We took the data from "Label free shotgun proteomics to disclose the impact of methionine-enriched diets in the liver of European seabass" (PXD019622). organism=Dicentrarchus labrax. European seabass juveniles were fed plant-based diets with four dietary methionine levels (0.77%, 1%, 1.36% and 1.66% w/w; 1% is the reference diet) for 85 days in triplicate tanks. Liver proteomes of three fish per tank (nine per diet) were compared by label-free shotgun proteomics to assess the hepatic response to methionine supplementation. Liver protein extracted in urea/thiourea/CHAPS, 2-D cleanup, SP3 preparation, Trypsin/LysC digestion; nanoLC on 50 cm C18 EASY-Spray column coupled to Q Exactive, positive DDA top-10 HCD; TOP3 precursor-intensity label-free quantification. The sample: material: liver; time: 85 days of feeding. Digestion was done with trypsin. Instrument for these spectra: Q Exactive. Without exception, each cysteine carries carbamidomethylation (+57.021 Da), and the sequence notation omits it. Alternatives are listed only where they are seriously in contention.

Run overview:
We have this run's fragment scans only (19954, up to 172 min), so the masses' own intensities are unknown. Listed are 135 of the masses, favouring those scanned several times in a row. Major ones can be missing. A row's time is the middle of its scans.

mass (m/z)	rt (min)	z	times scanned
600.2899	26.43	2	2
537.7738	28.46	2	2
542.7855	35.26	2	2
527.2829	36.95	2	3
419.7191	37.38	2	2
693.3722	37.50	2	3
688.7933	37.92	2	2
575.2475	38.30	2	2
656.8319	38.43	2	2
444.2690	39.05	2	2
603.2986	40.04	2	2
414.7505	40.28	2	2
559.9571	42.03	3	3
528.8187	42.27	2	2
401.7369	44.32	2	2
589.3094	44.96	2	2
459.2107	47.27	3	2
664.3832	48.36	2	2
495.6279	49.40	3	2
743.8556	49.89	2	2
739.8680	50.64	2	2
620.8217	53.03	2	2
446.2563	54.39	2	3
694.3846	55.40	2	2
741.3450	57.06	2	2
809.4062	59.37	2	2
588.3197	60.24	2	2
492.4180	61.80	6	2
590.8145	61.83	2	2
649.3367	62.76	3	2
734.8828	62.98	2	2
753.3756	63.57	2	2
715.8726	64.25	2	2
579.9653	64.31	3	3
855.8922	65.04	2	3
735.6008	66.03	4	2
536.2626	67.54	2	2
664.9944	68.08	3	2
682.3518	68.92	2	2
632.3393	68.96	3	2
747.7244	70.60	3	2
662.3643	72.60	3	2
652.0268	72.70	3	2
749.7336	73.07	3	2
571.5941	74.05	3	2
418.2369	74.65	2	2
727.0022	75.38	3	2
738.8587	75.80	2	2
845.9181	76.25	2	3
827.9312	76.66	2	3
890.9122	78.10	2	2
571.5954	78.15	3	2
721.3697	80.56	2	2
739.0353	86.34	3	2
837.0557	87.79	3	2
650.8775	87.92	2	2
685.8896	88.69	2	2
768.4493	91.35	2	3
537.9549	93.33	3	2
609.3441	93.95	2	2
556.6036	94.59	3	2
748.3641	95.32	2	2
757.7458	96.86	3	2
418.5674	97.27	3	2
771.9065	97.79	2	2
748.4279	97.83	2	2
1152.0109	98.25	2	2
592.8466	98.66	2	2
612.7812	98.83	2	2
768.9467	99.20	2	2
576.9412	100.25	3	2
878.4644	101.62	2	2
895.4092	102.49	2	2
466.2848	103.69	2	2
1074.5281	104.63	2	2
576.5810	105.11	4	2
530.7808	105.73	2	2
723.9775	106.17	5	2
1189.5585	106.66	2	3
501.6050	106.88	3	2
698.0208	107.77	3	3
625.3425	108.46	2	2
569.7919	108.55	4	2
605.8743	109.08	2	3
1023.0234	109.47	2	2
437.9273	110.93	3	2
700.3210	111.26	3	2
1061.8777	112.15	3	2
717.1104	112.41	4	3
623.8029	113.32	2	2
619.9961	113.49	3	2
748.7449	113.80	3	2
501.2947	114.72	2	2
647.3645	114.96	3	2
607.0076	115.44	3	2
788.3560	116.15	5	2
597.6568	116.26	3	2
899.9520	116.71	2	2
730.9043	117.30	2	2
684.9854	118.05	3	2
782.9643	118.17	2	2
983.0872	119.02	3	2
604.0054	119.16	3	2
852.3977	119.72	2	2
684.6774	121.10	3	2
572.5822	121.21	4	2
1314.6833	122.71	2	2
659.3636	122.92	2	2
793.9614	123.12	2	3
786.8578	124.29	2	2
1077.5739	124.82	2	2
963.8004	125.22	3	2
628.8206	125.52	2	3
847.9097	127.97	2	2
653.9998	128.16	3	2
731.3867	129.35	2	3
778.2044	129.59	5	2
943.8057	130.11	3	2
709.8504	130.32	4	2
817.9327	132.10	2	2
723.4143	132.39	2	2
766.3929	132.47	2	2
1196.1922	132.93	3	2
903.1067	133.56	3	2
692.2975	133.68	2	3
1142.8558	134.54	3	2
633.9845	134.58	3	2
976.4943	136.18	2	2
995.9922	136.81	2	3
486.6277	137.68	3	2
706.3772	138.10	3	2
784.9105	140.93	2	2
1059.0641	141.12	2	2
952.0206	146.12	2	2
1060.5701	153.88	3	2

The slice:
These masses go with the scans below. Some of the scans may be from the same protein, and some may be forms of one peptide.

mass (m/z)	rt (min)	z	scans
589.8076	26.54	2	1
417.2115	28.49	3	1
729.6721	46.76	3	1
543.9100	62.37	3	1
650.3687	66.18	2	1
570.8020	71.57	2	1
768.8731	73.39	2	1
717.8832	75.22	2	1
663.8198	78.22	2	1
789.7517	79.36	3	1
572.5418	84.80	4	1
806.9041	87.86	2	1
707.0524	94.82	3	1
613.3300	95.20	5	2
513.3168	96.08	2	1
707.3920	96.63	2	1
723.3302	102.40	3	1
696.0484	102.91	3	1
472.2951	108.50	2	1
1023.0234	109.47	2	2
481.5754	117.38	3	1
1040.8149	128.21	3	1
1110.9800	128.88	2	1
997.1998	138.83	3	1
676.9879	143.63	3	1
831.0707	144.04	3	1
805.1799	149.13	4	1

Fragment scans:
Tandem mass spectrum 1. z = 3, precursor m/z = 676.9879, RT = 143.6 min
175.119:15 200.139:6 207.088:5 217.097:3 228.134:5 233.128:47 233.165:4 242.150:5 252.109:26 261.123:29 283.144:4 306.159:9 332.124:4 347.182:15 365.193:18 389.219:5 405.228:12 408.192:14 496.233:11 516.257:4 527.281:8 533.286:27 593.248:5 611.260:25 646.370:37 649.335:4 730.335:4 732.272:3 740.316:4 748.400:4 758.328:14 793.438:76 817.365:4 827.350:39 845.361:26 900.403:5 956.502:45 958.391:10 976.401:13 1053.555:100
Assigned peaks:
175.119 → y1
200.139 → NI-28 internal
228.134 → NI internal
233.128 → PY-28 internal
242.150 → IQ internal
252.109 → b2
261.123 → PY internal
306.159 → y2
347.182 → b3-18
365.193 → b3
389.219 → FIQ internal
405.228 → y3
408.192 → PYF internal
496.233 → b4
516.257 → y4-17
527.281 → y8^2
533.286 → y4
593.248 → b5-18
611.260 → b5
646.370 → y5
649.335 → PYFIQ internal
730.335 → a6
740.316 → b6-18
748.400 → PYFIQV internal
758.328 → b6
793.438 → y6
817.365 → a7
827.350 → b7-18
845.361 → b7
956.502 → y7
958.391 → b8-18
976.401 → b8
1053.555 → y8
Shortlist:
- HNIMDFSMPYFIQVMR (confidence 99%)
Source protein: Clathrin heavy chain (cltca, A0A8P4G7Q3)

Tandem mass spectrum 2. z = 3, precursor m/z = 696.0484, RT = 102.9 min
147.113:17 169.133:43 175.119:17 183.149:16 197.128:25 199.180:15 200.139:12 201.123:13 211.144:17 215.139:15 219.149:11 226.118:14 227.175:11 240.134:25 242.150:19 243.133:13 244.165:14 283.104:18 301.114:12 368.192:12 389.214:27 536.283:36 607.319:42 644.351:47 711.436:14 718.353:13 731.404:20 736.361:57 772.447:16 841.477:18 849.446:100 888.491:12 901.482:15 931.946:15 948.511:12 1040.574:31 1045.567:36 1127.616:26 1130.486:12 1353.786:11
Assigned peaks: none made
Shortlist: unknown

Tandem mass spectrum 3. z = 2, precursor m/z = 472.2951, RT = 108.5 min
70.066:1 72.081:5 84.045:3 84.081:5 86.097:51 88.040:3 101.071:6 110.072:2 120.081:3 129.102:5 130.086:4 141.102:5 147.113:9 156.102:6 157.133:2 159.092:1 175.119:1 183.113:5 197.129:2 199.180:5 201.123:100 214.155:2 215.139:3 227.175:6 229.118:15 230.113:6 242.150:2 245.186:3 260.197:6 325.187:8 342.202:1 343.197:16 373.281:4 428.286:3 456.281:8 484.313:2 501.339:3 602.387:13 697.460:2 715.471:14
Assigned peaks:
84.045 → imm. Q-17
84.081 → imm. K-17
86.097 → imm. L/I
88.040 → a1
101.071 → imm. Q
129.102 → y1-18
130.086 → y1-17
147.113 → y1
197.129 → LT-18 internal
199.180 → IL-28 internal
201.123 → a2
214.155 → QI-28 internal
215.139 → LT internal
227.175 → IL internal
229.118 → b2
230.113 → TQ internal
242.150 → QI internal
260.197 → y2
325.187 → LTQ-18 internal
342.202 → b3
343.197 → LTQ internal
373.281 → y3
456.281 → ILTQ internal
484.313 → y4-17
501.339 → y4
602.387 → y5
697.460 → y6-18
715.471 → y6
Shortlist:
- DILTQIIK (confidence 99%)
Source protein: Cholesterol 24-hydroxylase (LOC127367917, A0A8C4HU88)

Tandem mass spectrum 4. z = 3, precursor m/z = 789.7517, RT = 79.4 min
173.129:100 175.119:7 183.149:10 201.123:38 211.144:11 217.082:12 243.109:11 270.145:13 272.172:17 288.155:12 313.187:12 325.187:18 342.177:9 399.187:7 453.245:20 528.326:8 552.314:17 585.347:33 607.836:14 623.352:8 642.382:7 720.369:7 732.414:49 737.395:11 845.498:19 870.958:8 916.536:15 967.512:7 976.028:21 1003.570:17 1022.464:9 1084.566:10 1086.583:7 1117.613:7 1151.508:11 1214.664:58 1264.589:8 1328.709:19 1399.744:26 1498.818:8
Assigned peaks:
173.129 → a2
175.119 → y1
183.149 → PL-28 internal
201.123 → b2
211.144 → PL internal
217.082 → SE internal
243.109 → NQ internal
270.145 → b3-18
272.172 → y2
288.155 → b3
325.187 → PLN internal
342.177 → NQV internal
399.187 → b4-18
453.245 → PLNQ internal
528.326 → y5
552.314 → PLNQV internal
585.347 → y6
607.836 → y12^2
623.352 → PLNQVA internal
732.414 → y7
845.498 → y8
870.958 → y17^2
916.536 → y9
967.512 → y19-17^2
976.028 → y19^2
1003.570 → y10
1117.613 → y11
1214.664 → y12
1328.709 → y13
1399.744 → y14
1498.818 → y15
Shortlist:
- TVSEPLNQVANPNSAIFGGAKPR (confidence 99%)
Source protein: Eukaryotic translation initiation factor 4H (eif4h, A0A8P4KRR1)

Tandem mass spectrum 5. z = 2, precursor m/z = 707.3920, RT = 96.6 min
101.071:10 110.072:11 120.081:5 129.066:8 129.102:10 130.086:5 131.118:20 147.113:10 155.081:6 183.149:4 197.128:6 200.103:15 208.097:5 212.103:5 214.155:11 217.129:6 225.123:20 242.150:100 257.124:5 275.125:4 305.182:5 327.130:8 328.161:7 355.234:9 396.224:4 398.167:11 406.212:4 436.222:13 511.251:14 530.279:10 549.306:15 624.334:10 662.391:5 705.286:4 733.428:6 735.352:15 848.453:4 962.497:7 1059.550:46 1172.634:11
Assigned peaks:
101.071 → imm. Q
129.102 → y1-18
130.086 → y1-17
147.113 → y1
212.103 → PN internal
214.155 → a2
225.123 → b2-17
242.150 → b2
305.182 → y3
327.130 → PND internal
355.234 → b3
398.167 → PNDA internal
436.222 → y4
511.251 → PNDAI internal
530.279 → y10^2
549.306 → y5
624.334 → PNDAII internal
662.391 → y6
733.428 → y7
848.453 → y8
962.497 → y9
1059.550 → y10
1172.634 → y11
Shortlist:
- IQLPNDAIIMGTK (confidence 99%)
Source protein: Trans-1,2-dihydrobenzene-1,2-diol dehydrogenase (dhdh.2, A0A8P4K8B3)

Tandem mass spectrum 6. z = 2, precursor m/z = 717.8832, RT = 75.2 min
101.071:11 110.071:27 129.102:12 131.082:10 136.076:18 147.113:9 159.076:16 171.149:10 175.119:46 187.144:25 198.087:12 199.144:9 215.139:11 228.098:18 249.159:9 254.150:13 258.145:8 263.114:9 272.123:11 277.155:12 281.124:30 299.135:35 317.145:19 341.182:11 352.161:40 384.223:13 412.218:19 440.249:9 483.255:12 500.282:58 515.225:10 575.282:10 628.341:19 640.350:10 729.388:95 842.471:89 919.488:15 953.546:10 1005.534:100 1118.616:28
Assigned peaks:
101.071 → imm. Q
131.082 → a2
136.076 → imm. Y
159.076 → b2
175.119 → y1
187.144 → TL-28 internal
198.087 → b3-18
215.139 → TL internal
249.159 → LY-28 internal
277.155 → LY internal
299.135 → b4-18
317.145 → b4
412.218 → b5-18
440.249 → ITQP internal
483.255 → y4-17
500.282 → y4
575.282 → b6-18
628.341 → y5
729.388 → y6
842.471 → y7
1005.534 → y8
1118.616 → y9
Shortlist:
- ASGTLYITQPLDR (confidence 99%)
Source protein: Cadherin-1 (LOC127376287, A0A8C4GTM1)

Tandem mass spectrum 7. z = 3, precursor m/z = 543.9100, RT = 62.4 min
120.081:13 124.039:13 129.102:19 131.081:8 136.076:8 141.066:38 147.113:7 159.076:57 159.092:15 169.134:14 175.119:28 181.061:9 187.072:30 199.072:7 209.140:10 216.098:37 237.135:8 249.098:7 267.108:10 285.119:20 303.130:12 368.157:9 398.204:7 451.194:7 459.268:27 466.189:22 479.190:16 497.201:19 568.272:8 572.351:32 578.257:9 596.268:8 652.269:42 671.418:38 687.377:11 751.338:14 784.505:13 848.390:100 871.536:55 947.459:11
Assigned peaks:
159.076 → a2
159.092 → imm. W
175.119 → y1
187.072 → b2
368.157 → TEH internal
466.189 → y3
497.201 → ETEH internal
652.269 → y4
751.338 → y5
848.390 → y6
947.459 → y7
Shortlist:
- GEETEHVPVWCMR (confidence 99%)
Source protein: Uroporphyrinogen decarboxylase (urod, A0A8C4GTP4)
Likely also present: SQSIVLGLNR (2+), giving b2 216.098, b3 303.130, y4 459.268, y5 572.351, y6 671.418, y7 784.505, y8 871.536

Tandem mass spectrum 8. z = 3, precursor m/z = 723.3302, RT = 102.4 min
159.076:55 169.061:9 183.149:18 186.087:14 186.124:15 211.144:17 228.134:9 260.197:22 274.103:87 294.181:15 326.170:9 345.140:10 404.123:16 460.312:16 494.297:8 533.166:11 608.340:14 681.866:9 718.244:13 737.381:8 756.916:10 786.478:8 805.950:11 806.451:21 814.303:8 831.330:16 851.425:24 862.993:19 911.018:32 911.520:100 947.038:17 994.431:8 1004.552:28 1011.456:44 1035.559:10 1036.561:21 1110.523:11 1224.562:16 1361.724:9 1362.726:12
Assigned peaks:
169.061 → b2-17
186.087 → b2
294.181 → y2
404.123 → QCD internal
494.297 → y4
533.166 → CDQE internal
608.340 → y5
718.244 → b6
737.381 → y6
814.303 → b7-17
831.330 → b7
851.425 → y7
994.431 → y8-17
1011.456 → y8
1110.523 → y9
1224.562 → y10
Shortlist:
- GQCDQELINVCNENSLFK (confidence 99%)
Source protein: Clathrin heavy chain (cltca, A0A8P4G7Q3)

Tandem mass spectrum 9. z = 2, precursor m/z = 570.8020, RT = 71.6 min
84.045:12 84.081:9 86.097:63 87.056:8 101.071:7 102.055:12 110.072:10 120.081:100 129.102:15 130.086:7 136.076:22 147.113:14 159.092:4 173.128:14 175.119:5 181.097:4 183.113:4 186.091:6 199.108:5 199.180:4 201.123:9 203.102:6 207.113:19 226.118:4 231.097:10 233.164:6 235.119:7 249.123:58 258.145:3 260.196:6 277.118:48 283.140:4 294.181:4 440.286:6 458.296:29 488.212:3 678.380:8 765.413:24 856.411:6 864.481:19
Assigned peaks:
84.045 → imm. E-18
84.081 → imm. K-17
86.097 → imm. L/I
102.055 → imm. E
120.081 → imm. F
129.102 → y1-18
130.086 → y1-17
136.076 → imm. Y
147.113 → y1
181.097 → PT-18 internal
199.108 → PT internal
249.123 → a2
260.196 → y2
277.118 → b2
440.286 → y4-18
458.296 → y4
678.380 → y6
765.413 → y7
864.481 → y8
Shortlist:
- FEVSGYPTIK (confidence 99%)
Source protein: Protein disulfide-isomerase A4 (PDIA4, E6ZII6)

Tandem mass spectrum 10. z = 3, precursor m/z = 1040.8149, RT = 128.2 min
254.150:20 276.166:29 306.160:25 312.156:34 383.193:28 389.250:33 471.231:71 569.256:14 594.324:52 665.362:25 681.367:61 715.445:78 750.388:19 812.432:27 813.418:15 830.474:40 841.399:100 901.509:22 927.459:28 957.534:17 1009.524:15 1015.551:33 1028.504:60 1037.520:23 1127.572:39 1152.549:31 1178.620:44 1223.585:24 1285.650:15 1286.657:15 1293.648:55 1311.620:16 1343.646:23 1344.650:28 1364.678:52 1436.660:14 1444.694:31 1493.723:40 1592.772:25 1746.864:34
Assigned peaks: none made
Shortlist: no reliable match

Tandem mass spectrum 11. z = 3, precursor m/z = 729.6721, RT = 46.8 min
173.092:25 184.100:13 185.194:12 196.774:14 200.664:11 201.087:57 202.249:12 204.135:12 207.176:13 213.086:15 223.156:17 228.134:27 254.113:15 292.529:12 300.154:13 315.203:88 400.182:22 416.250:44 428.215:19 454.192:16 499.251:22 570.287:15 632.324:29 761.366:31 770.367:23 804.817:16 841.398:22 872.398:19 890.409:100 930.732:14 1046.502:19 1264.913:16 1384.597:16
Assigned peaks:
173.092 → a2
201.087 → b2
228.134 → VQ internal
300.154 → b3
315.203 → y3
400.182 → QAEA internal
416.250 → y4
428.215 → b4
499.251 → b5
632.324 → y6
761.366 → y7
770.367 → b8
841.398 → b9
872.398 → y8-18
890.409 → y8
1046.502 → y10
Shortlist:
- AEVQAEAAAADNGVEETDTPAK (confidence 99%)
Source protein: Nucleolar protein 56 (nop56, A0A8C4IQB0)

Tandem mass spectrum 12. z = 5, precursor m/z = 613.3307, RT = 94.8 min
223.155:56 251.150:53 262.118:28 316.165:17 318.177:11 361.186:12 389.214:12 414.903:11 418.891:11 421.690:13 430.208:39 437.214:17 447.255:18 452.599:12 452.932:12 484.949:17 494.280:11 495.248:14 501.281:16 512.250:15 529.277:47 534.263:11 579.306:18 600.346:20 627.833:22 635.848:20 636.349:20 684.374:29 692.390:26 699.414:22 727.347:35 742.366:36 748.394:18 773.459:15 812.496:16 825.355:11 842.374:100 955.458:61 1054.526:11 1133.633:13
Assigned peaks: none made
Shortlist: not identified

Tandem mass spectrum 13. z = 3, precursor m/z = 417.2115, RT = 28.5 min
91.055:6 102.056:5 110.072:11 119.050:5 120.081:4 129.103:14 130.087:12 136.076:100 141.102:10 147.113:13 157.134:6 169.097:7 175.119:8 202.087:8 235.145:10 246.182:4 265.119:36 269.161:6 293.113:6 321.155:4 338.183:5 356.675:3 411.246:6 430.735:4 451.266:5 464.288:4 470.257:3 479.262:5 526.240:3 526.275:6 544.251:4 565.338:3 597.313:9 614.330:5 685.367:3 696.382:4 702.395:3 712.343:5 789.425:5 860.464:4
Assigned peaks:
102.056 → imm. E
110.072 → imm. H
120.081 → imm. F
129.103 → y1-18
130.087 → y1-17
136.076 → imm. Y
141.102 → PA-28 internal
147.113 → y1
169.097 → PA internal
246.182 → y2
265.119 → a2
293.113 → b2
430.735 → y8^2
464.288 → y4
470.257 → y9-18^2
479.262 → y9^2
565.338 → y5
685.367 → y6-17
702.395 → y6
789.425 → y7
860.464 → y8
Shortlist:
- YEPASHTFAVK (confidence 99%)
Source protein: Protein disulfide-isomerase A4 (PDIA4, E6ZII6)

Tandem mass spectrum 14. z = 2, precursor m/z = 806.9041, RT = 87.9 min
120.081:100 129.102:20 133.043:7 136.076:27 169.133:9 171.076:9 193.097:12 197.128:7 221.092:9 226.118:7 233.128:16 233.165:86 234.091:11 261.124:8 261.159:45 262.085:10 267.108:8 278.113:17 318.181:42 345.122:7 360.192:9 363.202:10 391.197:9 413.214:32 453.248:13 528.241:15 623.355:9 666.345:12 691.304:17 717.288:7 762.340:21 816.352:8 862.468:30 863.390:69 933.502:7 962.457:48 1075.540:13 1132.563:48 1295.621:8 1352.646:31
Assigned peaks:
120.081 → imm. F
129.102 → y1-18
136.076 → imm. Y
193.097 → GY-28 internal
221.092 → GY internal
233.165 → a2
261.159 → b2
267.108 → HE internal
278.113 → GYG internal
318.181 → b3
391.197 → LGYG internal
413.214 → y3
528.241 → y4
691.304 → y5
762.340 → y6
863.390 → y7
962.457 → y8
1075.540 → y9
1132.563 → y10
1295.621 → y11
1352.646 → y12
Shortlist:
- FLGYGLVTAYDHEK (confidence 99%)
Source protein: Cholesterol 24-hydroxylase (LOC127367917, A0A8C4HU88)

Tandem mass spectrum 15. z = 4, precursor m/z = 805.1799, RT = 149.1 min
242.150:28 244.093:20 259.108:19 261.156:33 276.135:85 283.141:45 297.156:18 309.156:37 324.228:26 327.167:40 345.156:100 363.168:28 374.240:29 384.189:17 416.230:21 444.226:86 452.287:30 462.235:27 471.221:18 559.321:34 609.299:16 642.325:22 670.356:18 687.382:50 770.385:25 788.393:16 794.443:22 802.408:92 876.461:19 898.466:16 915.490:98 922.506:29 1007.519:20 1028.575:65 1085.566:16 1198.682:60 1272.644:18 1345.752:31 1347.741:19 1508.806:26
Assigned peaks:
242.150 → LQ internal
244.093 → DQ internal
259.108 → b2-17
261.156 → y2
276.135 → b2
283.141 → QPG internal
309.156 → PTQ-18 internal
324.228 → PLL internal
327.167 → PTQ internal
345.156 → b3-18
363.168 → b3
374.240 → y3
384.189 → TQPG internal
444.226 → b4-18
452.287 → PLLQ internal
462.235 → b4
471.221 → PGQTS internal
559.321 → y5
609.299 → PTQPGQ internal
642.325 → b6-18
670.356 → y6-17
687.382 → y6
770.385 → b7-18
788.393 → b7
802.408 → y7
898.466 → y8-17
915.490 → y8
1028.575 → y9
1198.682 → y11
1345.752 → y12
1508.806 → y13
Shortlist:
- FQSVPTQPGQTSPLLQYFGILLDQGQLNK (confidence 99%)
Source protein: Clathrin heavy chain (cltca, A0A8P4G7Q3)

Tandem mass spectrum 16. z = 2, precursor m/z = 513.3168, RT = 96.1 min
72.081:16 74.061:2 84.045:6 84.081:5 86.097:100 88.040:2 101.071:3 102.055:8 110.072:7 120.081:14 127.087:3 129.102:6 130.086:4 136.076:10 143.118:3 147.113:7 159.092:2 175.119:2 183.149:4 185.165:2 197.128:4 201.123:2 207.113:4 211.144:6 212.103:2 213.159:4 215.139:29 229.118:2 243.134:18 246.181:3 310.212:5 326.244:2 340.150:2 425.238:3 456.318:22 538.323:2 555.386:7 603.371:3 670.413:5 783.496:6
Assigned peaks:
72.081 → imm. V
84.045 → imm. E-18
84.081 → imm. K-17
86.097 → imm. L/I
88.040 → imm. D
102.055 → imm. E
129.102 → y1-18
130.086 → y1-17
147.113 → y1
183.149 → PL-28 internal
185.165 → LV-28 internal
197.128 → VP internal
201.123 → LD-28 internal
211.144 → PL internal
213.159 → LV internal
215.139 → a2
229.118 → LD internal
243.134 → b2
246.181 → y2
310.212 → VPL internal
425.238 → LDVP internal
456.318 → y4
555.386 → y5
670.413 → y6
783.496 → y7
Shortlist:
- IELDVPLVK (confidence 99%)
Source protein: Eukaryotic translation initiation factor 4 gamma 2 (eif4g2b, A0A8C4NTB9)

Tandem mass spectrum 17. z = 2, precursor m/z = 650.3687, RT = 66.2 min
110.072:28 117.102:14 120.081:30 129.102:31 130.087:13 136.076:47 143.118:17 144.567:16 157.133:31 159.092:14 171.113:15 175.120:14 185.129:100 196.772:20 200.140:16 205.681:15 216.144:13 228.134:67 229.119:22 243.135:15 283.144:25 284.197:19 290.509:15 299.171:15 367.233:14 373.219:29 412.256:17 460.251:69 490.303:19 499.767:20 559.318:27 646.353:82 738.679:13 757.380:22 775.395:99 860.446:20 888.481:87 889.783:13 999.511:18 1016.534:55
Assigned peaks:
143.118 → AV-28 internal
157.133 → a2
171.113 → AV internal
175.120 → y1
185.129 → b2
200.140 → VQ-28 internal
228.134 → VQ internal
243.135 → LE internal
284.197 → b3
299.171 → AVQ internal
373.219 → y3
412.256 → b4
460.251 → y4
499.767 → y9-18^2
559.318 → y5
646.353 → y6
757.380 → y7-18
775.395 → y7
888.481 → y8
999.511 → y9-17
1016.534 → y9
Shortlist:
- LAVQLESVSPTR (confidence 99%)
Source protein: Slingshot N-terminal domain-containing protein (A0A8C4E3B3)

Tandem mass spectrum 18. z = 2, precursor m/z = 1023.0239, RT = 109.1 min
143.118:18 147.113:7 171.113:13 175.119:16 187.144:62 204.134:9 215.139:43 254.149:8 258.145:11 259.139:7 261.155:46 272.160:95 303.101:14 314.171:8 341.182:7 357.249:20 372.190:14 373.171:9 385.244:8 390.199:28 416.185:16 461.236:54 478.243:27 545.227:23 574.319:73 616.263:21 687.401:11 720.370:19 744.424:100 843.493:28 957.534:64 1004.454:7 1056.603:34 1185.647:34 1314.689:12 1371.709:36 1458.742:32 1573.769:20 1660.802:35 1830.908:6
Assigned peaks:
143.118 → LG-28 internal
147.113 → y1
171.113 → LG internal
187.144 → a2
204.134 → y2
215.139 → b2
254.149 → b3-18
258.145 → GLS internal
261.155 → y3
272.160 → b3
314.171 → LAE internal
357.249 → a4
372.190 → y4-18
373.171 → y4-17
385.244 → b4
390.199 → y4
461.236 → y5
574.319 → y6
687.401 → y7
744.424 → y8
843.493 → y9
957.534 → y10
1056.603 → y11
1185.647 → y12
1314.689 → y13
1371.709 → y14
1458.742 → y15
1573.769 → y16
1660.802 → y17
1830.908 → y19
Shortlist:
- TLGLSDSGEEVNVGILAEGGK (confidence 99%)
Source protein: Protein disulfide-isomerase A4 (PDIA4, E6ZII6)

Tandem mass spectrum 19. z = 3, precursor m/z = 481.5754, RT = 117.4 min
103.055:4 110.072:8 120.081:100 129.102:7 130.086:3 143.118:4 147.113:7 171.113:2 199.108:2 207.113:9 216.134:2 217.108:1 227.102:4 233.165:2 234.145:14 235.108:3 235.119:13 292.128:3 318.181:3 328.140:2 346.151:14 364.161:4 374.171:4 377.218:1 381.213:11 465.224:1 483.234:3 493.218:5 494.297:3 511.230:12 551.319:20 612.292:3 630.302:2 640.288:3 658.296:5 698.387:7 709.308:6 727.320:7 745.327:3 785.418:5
Assigned peaks:
110.072 → imm. H
120.081 → imm. F
129.102 → y1-18
130.086 → y1-17
143.118 → GL-28 internal
147.113 → y1
171.113 → GL internal
199.108 → PE-28 internal
207.113 → FS-28 internal
216.134 → y2-18
217.108 → b2-18
227.102 → PE internal
234.145 → y2
235.108 → FS internal
235.119 → b2
292.128 → SFG internal
318.181 → FGL internal
346.151 → b3-18
364.161 → b3
374.171 → PEF internal
381.213 → y3
483.234 → a4
493.218 → b4-18
494.297 → y4
511.230 → b4
551.319 → y5
630.302 → a5
640.288 → b5-18
658.296 → b5
698.387 → y6
727.320 → b6-18
745.327 → b6
785.418 → y7
Shortlist:
- HPEFFSFGLFSK (confidence 99%)
Source protein: Saccharopine dehydrogenase-like oxidoreductase (LOC127351551, A0A8C4GH44)

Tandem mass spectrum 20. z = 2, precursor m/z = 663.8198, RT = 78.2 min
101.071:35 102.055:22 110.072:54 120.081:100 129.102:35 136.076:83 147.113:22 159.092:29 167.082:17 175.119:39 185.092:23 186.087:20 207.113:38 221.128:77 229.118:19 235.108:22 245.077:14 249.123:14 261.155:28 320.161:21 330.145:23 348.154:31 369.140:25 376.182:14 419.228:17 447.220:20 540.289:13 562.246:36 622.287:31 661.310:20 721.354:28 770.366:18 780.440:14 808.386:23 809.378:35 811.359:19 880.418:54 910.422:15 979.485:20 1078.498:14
Assigned peaks:
101.071 → imm. Q
102.055 → imm. E
120.081 → imm. F
129.102 → y1-18
147.113 → y1
221.128 → a2
249.123 → b2
622.287 → y5
721.354 → y6
1078.498 → y9
Shortlist:
- TFDEIVMDTQK (confidence 90%)
Source protein: Protein disulfide-isomerase A4 (PDIA4, E6ZII6)

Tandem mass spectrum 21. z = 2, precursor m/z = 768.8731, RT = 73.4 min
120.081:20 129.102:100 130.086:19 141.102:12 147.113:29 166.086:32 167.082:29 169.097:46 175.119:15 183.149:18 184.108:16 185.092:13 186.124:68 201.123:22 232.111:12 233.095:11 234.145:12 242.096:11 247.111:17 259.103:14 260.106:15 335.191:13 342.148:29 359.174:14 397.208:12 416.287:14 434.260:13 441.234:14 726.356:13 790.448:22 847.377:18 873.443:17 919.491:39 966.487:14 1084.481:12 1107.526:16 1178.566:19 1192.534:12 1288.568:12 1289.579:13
Assigned peaks:
120.081 → imm. F
129.102 → y1-18
130.086 → y1-17
147.113 → y1
232.111 → a2
242.096 → b2-18
260.106 → b2
342.148 → b3-17
359.174 → b3
847.377 → y7
1107.526 → y9
1178.566 → y10
Shortlist:
- QMVAFIDQEAQEK (confidence 90%)
Source protein: ATPase H+ transporting V1 subunit E1a (A0A8P4GRB0)

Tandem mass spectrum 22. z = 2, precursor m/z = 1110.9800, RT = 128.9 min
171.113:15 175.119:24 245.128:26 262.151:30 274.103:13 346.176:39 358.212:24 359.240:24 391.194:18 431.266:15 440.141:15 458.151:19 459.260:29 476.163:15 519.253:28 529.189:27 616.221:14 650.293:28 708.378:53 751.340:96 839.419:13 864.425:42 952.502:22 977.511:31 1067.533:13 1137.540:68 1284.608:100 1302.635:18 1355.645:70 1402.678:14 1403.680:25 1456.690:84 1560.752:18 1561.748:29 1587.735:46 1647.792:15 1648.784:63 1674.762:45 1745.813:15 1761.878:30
Assigned peaks: none made
Shortlist: not identified
Seems to contain ions of: TPFLLSGTTYADLMPHDLAR (2+), giving y1 175.119, b3 346.176, y3 359.240, b4 459.260, y6 708.378, y7 839.419, y8 952.502, y9 1067.533, y12 1402.678, y14 1560.752

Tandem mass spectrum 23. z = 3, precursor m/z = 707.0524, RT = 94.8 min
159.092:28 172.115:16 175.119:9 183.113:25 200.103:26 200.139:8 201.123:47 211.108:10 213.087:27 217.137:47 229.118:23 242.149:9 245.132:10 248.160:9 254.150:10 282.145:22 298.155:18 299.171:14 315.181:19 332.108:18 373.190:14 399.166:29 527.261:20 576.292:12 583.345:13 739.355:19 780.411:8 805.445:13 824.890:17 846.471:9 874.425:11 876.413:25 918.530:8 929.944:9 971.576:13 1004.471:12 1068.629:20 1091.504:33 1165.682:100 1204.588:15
Assigned peaks:
159.092 → imm. W
201.123 → a2
211.108 → b2-18
229.118 → b2
248.160 → y2
282.145 → b3-18
299.171 → VAQ internal
399.166 → PDW internal
527.261 → PDWK internal
583.345 → y11^2
846.471 → y15^2
971.576 → y9
1068.629 → y10
1165.682 → y11
Shortlist:
- EVAQPDWKPPPEATLVLTK (confidence 90%)
Source protein: Protein disulfide-isomerase A4 (PDIA4, E6ZII6)

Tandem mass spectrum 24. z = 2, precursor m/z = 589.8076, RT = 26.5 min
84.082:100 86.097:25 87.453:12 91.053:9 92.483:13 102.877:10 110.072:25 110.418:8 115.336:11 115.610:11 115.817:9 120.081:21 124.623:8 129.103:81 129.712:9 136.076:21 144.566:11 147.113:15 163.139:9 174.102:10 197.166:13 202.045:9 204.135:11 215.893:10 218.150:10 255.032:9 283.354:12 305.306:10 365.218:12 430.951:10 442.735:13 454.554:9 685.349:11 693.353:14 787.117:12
Assigned peaks:
84.082 → imm. K-17
86.097 → imm. L/I
120.081 → imm. F
129.103 → y1-18
147.113 → y1
218.150 → y2
365.218 → y3
685.349 → b6
693.353 → y6
Shortlist:
- KLEDAQEFAK (confidence 99%)
Source protein: Trans-1,2-dihydrobenzene-1,2-diol dehydrogenase (dhdh.2, A0A8P4K8B3)

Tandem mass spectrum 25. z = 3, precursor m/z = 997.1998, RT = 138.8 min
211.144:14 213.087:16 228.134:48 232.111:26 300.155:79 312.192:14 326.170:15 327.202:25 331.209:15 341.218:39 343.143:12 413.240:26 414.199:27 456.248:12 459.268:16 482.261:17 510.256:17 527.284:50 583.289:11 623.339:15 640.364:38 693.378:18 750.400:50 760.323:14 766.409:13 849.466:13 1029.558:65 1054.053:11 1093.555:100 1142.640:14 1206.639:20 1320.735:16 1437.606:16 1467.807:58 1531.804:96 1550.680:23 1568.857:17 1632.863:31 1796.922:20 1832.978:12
Assigned peaks: none made
Shortlist: unassigned

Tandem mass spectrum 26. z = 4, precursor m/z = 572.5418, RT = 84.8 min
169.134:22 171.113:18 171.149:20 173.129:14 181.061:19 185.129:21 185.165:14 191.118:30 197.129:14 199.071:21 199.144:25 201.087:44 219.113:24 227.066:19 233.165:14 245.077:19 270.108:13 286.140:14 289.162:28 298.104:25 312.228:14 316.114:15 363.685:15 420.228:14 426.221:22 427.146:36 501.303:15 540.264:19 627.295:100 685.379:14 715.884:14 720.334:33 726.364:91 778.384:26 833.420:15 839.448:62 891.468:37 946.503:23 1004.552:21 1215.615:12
Assigned peaks: none made
Shortlist: unidentified

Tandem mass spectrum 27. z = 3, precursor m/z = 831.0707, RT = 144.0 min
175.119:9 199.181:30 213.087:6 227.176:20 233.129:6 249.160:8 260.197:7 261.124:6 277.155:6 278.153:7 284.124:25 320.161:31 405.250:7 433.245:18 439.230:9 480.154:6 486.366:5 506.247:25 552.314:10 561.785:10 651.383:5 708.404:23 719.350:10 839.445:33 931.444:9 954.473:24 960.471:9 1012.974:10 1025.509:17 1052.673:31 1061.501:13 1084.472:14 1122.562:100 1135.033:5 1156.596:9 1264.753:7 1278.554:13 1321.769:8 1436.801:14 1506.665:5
Assigned peaks:
175.119 → y1
199.181 → II-28 internal
227.176 → II internal
249.160 → YI-28 internal
277.155 → YI internal
284.124 → PAD internal
320.161 → b3
405.250 → a4
433.245 → b4
439.230 → y3
480.154 → CGFD internal
552.314 → y4
561.785 → y10^2
651.383 → y5
708.404 → y6
719.350 → y13^2
839.445 → y7
954.473 → y8
1025.509 → y9
1122.562 → y10
Shortlist:
- GVYIIGSCGFDSIPADMGVLYTR (confidence 99%)
Source protein: Saccharopine dehydrogenase-like oxidoreductase (LOC127351551, A0A8C4GH44)

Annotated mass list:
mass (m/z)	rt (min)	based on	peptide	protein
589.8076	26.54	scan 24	KLEDAQEFAK	dhdh.2
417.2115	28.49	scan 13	YEPASHTFAVK	PDIA4
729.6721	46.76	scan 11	AEVQAEAAAADNGVEETDTPAK	nop56
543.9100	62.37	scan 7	GEETEHVPVWCMR	urod
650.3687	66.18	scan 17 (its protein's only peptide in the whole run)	LAVQLESVSPTR	Slingshot N-terminal domain-containing protein (A0A8C4E3B3) (rests on one peptide)
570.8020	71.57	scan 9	FEVSGYPTIK	PDIA4
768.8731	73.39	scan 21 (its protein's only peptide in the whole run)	QMVAFIDQEAQEK	ATPase H+ transporting V1 subunit E1a (A0A8P4GRB0) (rests on one peptide)
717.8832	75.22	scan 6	ASGTLYITQPLDR	Cadherin-1 (A0A8C4GTM1)
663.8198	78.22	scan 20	TFDEIVMDTQK	PDIA4
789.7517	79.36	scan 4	TVSEPLNQVANPNSAIFGGAKPR	eif4h
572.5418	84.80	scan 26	not assigned	-
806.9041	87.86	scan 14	FLGYGLVTAYDHEK	Cholesterol 24-hydroxylase (A0A8C4HU88)
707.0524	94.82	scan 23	EVAQPDWKPPPEATLVLTK	PDIA4
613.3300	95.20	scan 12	not assigned	-
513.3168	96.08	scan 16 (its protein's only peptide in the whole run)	IELDVPLVK	eif4g2b (rests on one peptide)
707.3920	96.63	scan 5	IQLPNDAIIMGTK	dhdh.2
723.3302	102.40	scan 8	GQCDQELINVCNENSLFK	cltca
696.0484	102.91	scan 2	not assigned	-
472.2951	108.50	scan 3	DILTQIIK	Cholesterol 24-hydroxylase (A0A8C4HU88)
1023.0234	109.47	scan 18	TLGLSDSGEEVNVGILAEGGK	PDIA4
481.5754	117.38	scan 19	HPEFFSFGLFSK	Saccharopine dehydrogenase-like oxidoreductase (A0A8C4GH44)
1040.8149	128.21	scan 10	not assigned	-
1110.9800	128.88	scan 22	not assigned	-
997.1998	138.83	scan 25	not assigned	-
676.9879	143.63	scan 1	HNIMDFSMPYFIQVMR	cltca
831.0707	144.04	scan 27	GVYIIGSCGFDSIPADMGVLYTR	Saccharopine dehydrogenase-like oxidoreductase (A0A8C4GH44)
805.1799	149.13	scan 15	FQSVPTQPGQTSPLLQYFGILLDQGQLNK	cltca

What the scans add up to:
- Scans 1, 8 and 15: 3 peptides of Clathrin heavy chain (cltca, A0A8P4G7Q3). These scans cover residues 401-429, 924-941 and 1589-1604 of its 1685 residues.
- Scans 3 and 14: 2 peptides of Cholesterol 24-hydroxylase (LOC127367917, A0A8C4HU88). These scans cover residues 129-142 and 283-290 of its 507 residues.
- Scans 5 and 24: 2 peptides of Trans-1,2-dihydrobenzene-1,2-diol dehydrogenase (dhdh.2, A0A8P4K8B3). These scans cover residues 38-47 and 232-244 of its 334 residues.
- Scans 9, 13, 18, 20 and 23: 5 peptides of Protein disulfide-isomerase A4 (PDIA4, E6ZII6). These scans cover residues 130-139, 164-182, 365-375, 462-482 and 532-542 of its 643 residues.
- Scans 19 and 27: 2 peptides of Saccharopine dehydrogenase-like oxidoreductase (LOC127351551, A0A8C4GH44). These scans cover residues 148-170 and 315-326 of its 427 residues.